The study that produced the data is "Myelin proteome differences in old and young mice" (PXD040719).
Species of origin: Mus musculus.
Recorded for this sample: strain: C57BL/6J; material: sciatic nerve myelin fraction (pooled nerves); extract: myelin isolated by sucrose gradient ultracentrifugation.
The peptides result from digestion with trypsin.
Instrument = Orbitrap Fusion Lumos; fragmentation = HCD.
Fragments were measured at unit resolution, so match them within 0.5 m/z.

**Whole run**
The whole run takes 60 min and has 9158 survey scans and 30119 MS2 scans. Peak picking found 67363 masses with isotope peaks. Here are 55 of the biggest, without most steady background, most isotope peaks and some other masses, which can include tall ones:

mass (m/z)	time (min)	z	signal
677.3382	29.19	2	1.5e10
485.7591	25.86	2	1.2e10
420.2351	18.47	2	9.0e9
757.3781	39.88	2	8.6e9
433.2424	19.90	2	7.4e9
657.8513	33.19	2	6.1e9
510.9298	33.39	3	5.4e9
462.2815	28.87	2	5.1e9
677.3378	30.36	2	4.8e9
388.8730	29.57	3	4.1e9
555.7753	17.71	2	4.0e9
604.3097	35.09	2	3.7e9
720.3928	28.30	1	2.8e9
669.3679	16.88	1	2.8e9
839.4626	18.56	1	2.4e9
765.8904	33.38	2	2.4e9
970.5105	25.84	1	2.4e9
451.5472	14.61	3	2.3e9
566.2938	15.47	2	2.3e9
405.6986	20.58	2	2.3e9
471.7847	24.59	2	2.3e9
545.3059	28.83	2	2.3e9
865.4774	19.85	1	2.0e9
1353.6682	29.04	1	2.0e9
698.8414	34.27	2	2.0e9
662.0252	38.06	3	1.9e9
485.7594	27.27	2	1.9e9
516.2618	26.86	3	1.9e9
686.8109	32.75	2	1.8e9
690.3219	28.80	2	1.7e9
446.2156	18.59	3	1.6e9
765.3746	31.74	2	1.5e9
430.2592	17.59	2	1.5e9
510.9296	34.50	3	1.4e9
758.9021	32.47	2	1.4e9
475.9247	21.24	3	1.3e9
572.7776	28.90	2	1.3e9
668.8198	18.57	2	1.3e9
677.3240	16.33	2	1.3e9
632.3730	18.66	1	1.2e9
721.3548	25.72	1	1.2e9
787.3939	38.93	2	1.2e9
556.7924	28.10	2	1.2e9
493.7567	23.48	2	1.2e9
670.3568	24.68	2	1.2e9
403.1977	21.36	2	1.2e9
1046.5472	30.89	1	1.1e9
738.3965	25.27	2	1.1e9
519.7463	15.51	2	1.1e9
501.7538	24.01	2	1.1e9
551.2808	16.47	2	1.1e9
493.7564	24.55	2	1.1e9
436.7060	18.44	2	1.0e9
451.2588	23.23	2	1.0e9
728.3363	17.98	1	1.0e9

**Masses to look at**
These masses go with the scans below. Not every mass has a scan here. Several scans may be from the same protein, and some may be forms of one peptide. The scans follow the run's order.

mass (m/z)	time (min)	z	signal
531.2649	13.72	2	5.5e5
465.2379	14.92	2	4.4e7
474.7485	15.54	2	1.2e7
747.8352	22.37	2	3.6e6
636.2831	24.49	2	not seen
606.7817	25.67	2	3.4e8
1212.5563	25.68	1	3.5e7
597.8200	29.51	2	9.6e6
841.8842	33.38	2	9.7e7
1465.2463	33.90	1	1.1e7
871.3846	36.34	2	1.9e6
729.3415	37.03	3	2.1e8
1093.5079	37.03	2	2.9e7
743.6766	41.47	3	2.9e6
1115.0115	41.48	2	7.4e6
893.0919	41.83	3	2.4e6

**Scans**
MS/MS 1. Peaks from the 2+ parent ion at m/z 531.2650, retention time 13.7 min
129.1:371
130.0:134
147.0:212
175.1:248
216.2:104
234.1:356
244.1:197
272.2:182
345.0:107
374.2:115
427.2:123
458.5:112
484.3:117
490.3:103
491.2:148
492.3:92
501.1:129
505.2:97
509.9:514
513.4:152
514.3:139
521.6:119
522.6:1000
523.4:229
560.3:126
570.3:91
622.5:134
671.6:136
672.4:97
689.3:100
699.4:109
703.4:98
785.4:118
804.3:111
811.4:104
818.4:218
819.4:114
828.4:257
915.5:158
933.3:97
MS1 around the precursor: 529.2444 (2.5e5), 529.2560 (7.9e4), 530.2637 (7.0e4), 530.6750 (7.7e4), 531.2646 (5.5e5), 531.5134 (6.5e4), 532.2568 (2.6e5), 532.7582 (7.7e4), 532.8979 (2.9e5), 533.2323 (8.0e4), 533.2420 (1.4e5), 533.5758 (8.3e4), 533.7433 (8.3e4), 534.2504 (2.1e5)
Top hit: (+43.01)-RQLEEESK
Confidence: 70%
Next best: other (30%)
Ions assigned:
- 129.1: y1-H2O+
- 147.0: y1+
- 216.2: y2-H2O+
- 234.1: y2+
- 522.6: p-H2O++
- 570.3: b4+
- 699.4: b5+
- 811.4: b6-NH3+
- 828.4: b6+
- 915.5: b7+

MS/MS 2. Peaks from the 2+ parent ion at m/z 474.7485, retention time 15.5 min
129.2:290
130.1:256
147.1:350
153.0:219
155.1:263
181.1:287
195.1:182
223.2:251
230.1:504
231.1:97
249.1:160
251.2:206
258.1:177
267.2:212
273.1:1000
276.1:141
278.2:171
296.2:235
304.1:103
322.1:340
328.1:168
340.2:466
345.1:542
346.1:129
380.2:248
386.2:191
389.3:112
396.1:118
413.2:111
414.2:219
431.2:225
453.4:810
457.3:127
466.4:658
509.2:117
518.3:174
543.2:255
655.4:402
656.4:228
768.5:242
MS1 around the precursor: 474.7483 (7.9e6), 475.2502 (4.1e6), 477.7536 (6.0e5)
Top hit: (+43.01)-HIHELEK
Confidence: 90%
Ions assigned:
- 129.2: y1-H2O+
- 147.1: y1+
- 153.0: a1+
- 181.1: b1+
- 258.1: y2-H2O+
- 276.1: y2+ or b2-H2O+
- 389.3: y3+
- 413.2: b3-H2O+
- 431.2: b3+
- 518.3: y4+
- 655.4: y5+
- 656.4: y5+ isotope
- 768.5: y6+

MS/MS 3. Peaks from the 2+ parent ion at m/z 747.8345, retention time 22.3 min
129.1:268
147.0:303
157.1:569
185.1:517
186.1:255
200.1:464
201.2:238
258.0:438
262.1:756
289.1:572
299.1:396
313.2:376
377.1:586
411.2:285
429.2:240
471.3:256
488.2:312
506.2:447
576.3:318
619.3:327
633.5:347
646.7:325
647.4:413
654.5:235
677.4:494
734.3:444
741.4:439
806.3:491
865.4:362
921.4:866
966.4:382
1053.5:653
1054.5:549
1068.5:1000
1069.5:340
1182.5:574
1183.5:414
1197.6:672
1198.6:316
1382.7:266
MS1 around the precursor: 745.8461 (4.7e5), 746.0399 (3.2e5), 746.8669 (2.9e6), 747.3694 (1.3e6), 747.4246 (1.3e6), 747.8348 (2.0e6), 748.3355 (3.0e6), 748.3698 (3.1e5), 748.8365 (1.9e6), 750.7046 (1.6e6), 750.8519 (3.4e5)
Top hit: LAQESTMDIEN(+0.98)DK
Confidence: 99%
Ions assigned:
- 129.1: y1-H2O+
- 147.0: y1+
- 157.1: a2+
- 185.1: b2+
- 262.1: y2+
- 313.2: b3+
- 377.1: y3+
- 506.2: y4+
- 619.3: y5+
- 734.3: y6+
- 865.4: y7+
- 966.4: y8+
- 1053.5: y9+
- 1054.5: y9+ isotope
- 1182.5: y10+
- 1183.5: y10+ isotope

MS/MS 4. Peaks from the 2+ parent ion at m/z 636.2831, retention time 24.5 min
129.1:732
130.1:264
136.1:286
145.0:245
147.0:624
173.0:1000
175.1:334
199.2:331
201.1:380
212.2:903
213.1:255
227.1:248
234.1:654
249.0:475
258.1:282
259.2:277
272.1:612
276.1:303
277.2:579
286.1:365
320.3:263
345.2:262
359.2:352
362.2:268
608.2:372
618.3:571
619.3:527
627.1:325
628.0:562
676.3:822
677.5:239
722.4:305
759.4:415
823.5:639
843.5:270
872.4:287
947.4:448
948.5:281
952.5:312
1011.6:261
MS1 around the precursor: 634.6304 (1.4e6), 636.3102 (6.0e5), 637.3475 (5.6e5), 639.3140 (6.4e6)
Top hit: (+43.01)-EFEM(+15.99)SNLQSK
Confidence: 85%
Next best: other (15%)
Ions assigned:
- 129.1: y1-H2O+
- 145.0: a1+
- 147.0: y1+
- 173.0: b1+
- 234.1: y2+
- 320.3: b2+
- 345.2: y3-NH3+
- 362.2: y3+
- 627.1: p-H2O++
- 676.3: y6+
- 823.5: y7+
- 952.5: y8+

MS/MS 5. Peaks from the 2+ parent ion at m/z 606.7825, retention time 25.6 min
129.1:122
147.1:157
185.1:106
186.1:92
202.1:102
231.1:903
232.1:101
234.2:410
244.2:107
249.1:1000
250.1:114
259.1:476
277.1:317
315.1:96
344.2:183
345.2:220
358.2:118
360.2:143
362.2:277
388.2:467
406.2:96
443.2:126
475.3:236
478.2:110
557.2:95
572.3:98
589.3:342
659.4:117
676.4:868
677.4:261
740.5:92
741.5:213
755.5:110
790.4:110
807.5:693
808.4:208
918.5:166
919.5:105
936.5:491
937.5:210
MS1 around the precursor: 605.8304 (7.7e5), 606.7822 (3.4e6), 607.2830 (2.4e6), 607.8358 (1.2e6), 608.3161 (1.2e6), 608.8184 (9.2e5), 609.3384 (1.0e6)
Against scan 4, this peptide measures about 59.00 Da lighter. The peaks in common include scan 4's y1+, y2+, y3+ and y6+.
Top hit: EFEMSNLQSK
Confidence: 99%
Ions assigned:
- 129.1: y1-H2O+
- 147.1: y1+
- 234.2: y2+
- 249.1: a2+
- 259.1: b2-H2O+
- 277.1: b2+
- 344.2: y3-H2O+
- 345.2: y3-NH3+
- 362.2: y3+
- 388.2: b3-H2O+
- 406.2: b3+
- 475.3: y4+
- 589.3: y5+
- 659.4: y6-NH3+
- 676.4: y6+
- 677.4: y6+ isotope
- 790.4: y7-NH3+
- 807.5: y7+
- 808.4: y7+ isotope
- 918.5: y8-H2O+
- 919.5: y8-H2O+ isotope
- 936.5: y8+
- 937.5: y8+ isotope

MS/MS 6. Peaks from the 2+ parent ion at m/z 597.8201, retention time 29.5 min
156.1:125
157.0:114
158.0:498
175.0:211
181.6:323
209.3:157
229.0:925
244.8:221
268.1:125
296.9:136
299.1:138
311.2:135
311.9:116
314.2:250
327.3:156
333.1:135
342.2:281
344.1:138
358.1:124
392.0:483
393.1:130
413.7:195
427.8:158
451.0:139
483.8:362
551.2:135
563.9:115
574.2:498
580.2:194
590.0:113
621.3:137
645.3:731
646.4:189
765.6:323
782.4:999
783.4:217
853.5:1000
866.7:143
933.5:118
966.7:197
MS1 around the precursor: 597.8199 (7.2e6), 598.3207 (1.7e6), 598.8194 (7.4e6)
Top hit: (+43.01)-NALAHALQSAR
Confidence: 85%
Next best: other (15%)
Ions assigned:
- 158.0: b1+
- 175.0: y1+
- 229.0: b2+
- 311.2: b6++
- 314.2: a3+
- 333.1: y3+
- 342.2: b3+
- 392.0: y7++
- 483.8: y9++
- 574.2: y5+
- 621.3: b6+
- 645.3: y6+
- 646.4: y6+ isotope
- 782.4: y7+
- 783.4: y7+ isotope
- 853.5: y8+
- 966.7: y9+

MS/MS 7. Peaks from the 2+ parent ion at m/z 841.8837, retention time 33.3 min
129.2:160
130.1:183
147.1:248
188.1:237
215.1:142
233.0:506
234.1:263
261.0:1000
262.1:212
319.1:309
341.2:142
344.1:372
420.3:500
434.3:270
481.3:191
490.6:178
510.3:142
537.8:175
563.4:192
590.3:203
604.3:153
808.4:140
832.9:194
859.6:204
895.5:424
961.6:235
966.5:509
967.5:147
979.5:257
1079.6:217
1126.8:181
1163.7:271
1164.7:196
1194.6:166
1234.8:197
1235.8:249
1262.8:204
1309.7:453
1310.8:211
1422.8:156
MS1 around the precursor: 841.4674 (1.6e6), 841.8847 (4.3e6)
Top hit: MEIDDLASNMETVSK
Confidence: 99%
Ions assigned:
- 129.2: y1-H2O+
- 130.1: y1-NH3+
- 147.1: y1+
- 233.0: a2+
- 234.1: y2+
- 261.0: b2+
- 434.3: y4+
- 563.4: y5+
- 604.3: b5+
- 808.4: y7+
- 832.9: p-H2O++
- 895.5: y8+
- 966.5: y9+
- 967.5: y9+ isotope
- 1079.6: y10+
- 1194.6: y11+
- 1309.7: y12+
- 1310.8: y12+ isotope
- 1422.8: y13+

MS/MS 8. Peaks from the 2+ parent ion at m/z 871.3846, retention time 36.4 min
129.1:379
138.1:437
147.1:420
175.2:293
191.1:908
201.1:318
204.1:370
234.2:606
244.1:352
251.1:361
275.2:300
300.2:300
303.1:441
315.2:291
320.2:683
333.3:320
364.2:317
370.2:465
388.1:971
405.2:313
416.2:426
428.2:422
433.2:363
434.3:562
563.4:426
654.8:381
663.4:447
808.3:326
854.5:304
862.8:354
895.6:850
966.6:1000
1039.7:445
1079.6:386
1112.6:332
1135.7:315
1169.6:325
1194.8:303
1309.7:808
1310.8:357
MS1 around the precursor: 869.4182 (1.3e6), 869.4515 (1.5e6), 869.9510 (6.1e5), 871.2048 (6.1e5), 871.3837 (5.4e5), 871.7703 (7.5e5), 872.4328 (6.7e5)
Against scan 7, this peptide measures about 59.00 Da heavier. The peaks in common include scan 7's y4+, y5+, y7+, y8+, y9+, y10+, y11+ and y12+. Moved by the same mass: scan 7's b2+ to 320.2, b5+ to 663.4.
Top hit: (+43.01)-M(+15.99)EIDDLASNMETVSK
Confidence: 90%
Ions assigned:
- 129.1: y1-H2O+
- 147.1: y1+
- 191.1: b1+
- 234.2: y2+
- 315.2: y3-H2O+
- 320.2: b2+
- 333.3: y3+
- 405.2: a3+
- 433.2: b3+
- 434.3: y4+
- 563.4: y5+
- 663.4: b5+
- 808.3: y7+
- 862.8: p-H2O++
- 895.6: y8+
- 966.6: y9+
- 1079.6: y10+
- 1194.8: y11+
- 1309.7: y12+
- 1310.8: y12+ isotope

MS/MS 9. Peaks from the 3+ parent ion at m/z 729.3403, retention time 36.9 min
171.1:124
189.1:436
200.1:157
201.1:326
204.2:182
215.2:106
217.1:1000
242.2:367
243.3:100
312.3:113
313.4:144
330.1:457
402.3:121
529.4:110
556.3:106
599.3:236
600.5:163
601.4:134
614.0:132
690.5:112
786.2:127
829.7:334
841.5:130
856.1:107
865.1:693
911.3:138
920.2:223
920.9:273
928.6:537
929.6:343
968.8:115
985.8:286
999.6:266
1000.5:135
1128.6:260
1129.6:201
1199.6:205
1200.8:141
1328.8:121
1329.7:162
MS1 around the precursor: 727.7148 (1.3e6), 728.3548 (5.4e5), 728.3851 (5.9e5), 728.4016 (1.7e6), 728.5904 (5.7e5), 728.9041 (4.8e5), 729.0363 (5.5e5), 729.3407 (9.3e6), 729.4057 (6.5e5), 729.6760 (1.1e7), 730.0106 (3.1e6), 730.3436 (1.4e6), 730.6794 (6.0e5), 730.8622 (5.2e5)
Top hit: SELQASLEEAEASLEHEEGK
Confidence: 99%
Ions assigned:
- 189.1: a2+
- 204.2: y2+
- 217.1: b2+
- 312.3: b3-H2O+
- 330.1: b3+
- 529.4: b5+
- 599.3: y5+ or b6-NH3+
- 786.2: y14++
- 829.7: y15++
- 841.5: y7+
- 856.1: y16-H2O++
- 865.1: y16++
- 920.2: y17-H2O++
- 928.6: y8+ or y17++
- 985.8: y18++
- 999.6: y9+
- 1000.5: y9+ isotope
- 1128.6: y10+
- 1129.6: y10+ isotope
- 1199.6: y11+
- 1328.8: y12+

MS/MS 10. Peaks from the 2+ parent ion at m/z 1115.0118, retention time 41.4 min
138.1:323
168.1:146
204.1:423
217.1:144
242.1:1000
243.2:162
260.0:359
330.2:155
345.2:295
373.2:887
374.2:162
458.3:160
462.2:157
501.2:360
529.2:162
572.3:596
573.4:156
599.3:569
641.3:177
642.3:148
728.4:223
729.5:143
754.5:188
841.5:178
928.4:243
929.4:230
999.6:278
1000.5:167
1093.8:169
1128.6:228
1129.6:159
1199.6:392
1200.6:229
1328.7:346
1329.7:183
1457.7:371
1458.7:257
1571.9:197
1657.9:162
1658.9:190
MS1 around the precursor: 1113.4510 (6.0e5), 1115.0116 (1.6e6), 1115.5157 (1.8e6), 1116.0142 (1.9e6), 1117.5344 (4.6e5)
Against scan 9, the neutral mass is about 43.01 Da heavier. Recurring here: scan 9's y2+, y7+, y9+, y10+, y11+ and y12+. Moved by the same mass: scan 9's b2+ to 260.0, b3+ to 373.2, b5+ to 572.3.
Top hit: (+43.01)-SELQASLEEAEASLEHEEGK
Confidence: 90%
Ions assigned:
- 204.1: y2+
- 242.1: b2-H2O+
- 260.0: b2+
- 345.2: a3+
- 373.2: b3+
- 374.2: b3+ isotope
- 462.2: y4+
- 501.2: b4+
- 572.3: b5+
- 573.4: b5+ isotope
- 599.3: y5+
- 641.3: b6-H2O+
- 728.4: y6+
- 754.5: b7-H2O+
- 841.5: y7+
- 928.4: y8+
- 999.6: y9+
- 1000.5: y9+ isotope
- 1128.6: y10+
- 1129.6: y10+ isotope
- 1199.6: y11+
- 1200.6: y11+ isotope
- 1328.7: y12+
- 1329.7: y12+ isotope
- 1457.7: y13+
- 1458.7: y13+ isotope
- 1657.9: y15+
- 1658.9: y15+ isotope

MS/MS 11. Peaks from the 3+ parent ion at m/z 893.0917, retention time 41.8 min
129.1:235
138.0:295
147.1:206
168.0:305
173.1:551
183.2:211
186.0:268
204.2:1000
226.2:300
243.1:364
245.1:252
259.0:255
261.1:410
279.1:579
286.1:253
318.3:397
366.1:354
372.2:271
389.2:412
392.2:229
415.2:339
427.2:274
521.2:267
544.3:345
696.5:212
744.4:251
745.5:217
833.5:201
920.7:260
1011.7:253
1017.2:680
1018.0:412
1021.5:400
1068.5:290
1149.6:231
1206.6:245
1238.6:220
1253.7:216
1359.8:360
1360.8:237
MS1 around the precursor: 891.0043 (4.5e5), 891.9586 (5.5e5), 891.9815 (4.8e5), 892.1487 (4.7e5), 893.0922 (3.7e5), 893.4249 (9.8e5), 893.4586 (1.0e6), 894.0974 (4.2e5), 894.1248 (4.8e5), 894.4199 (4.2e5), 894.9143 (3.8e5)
Top hit: (+43.01)-ELEEISERLEEAGGATSAQIEMNK
Confidence: 90%
Ions assigned:
- 129.1: y1-H2O+
- 147.1: y1+
- 173.1: b1+
- 243.1: y2-H2O+
- 261.1: y2+
- 286.1: b2+
- 392.2: y3+
- 415.2: b3+
- 521.2: y4+
- 544.3: b4+
- 744.4: b6+ or y6-H2O+
- 833.5: y7+
- 1021.5: y9+
- 1149.6: y11+
- 1206.6: y12+

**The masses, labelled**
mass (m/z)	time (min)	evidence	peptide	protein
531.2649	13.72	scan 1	(+43.01)-RQLEEESK (uncertain)	Myh4 (or a close relative), if the peptide is right
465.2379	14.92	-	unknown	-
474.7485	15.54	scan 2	(+43.01)-HIHELEK	Myh4 (or a close relative)
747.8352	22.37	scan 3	LAQESTMDIEN(+0.98)DK	Myh4 (or a close relative)
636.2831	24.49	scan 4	(+43.01)-EFEM(+15.99)SNLQSK	Myh4 (or a close relative)
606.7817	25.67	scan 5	EFEMSNLQSK	Myh4 (or a close relative)
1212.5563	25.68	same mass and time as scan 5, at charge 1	EFEMSNLQSK	Myh4 (or a close relative)
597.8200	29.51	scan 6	(+43.01)-NALAHALQSAR	Myh4 (or a close relative)
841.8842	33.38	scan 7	MEIDDLASNMETVSK	Myh4
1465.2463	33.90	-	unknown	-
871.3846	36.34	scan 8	(+43.01)-M(+15.99)EIDDLASNMETVSK	Myh4
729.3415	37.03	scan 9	SELQASLEEAEASLEHEEGK	Myh4
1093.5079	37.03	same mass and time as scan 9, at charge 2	SELQASLEEAEASLEHEEGK	Myh4
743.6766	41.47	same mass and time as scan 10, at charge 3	(+43.01)-SELQASLEEAEASLEHEEGK	Myh4
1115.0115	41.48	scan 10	(+43.01)-SELQASLEEAEASLEHEEGK	Myh4
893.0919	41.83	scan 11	(+43.01)-ELEEISERLEEAGGATSAQIEMNK	Myh4 (or a close relative)

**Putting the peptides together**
- Scans 2, 3, 4, 5, 6, 7, 8, 9, 10 and 11: 7 peptides of Myosin-4 (Myh4, Q5SX39). These scans cover residues 1065-1077, 1088-1097, 1146-1169, 1230-1244, 1331-1341, 1526-1532 and 1542-1561 of its 1939 residues. 5 of the peptides could also come from a close relative. Scan 1 may belong here too.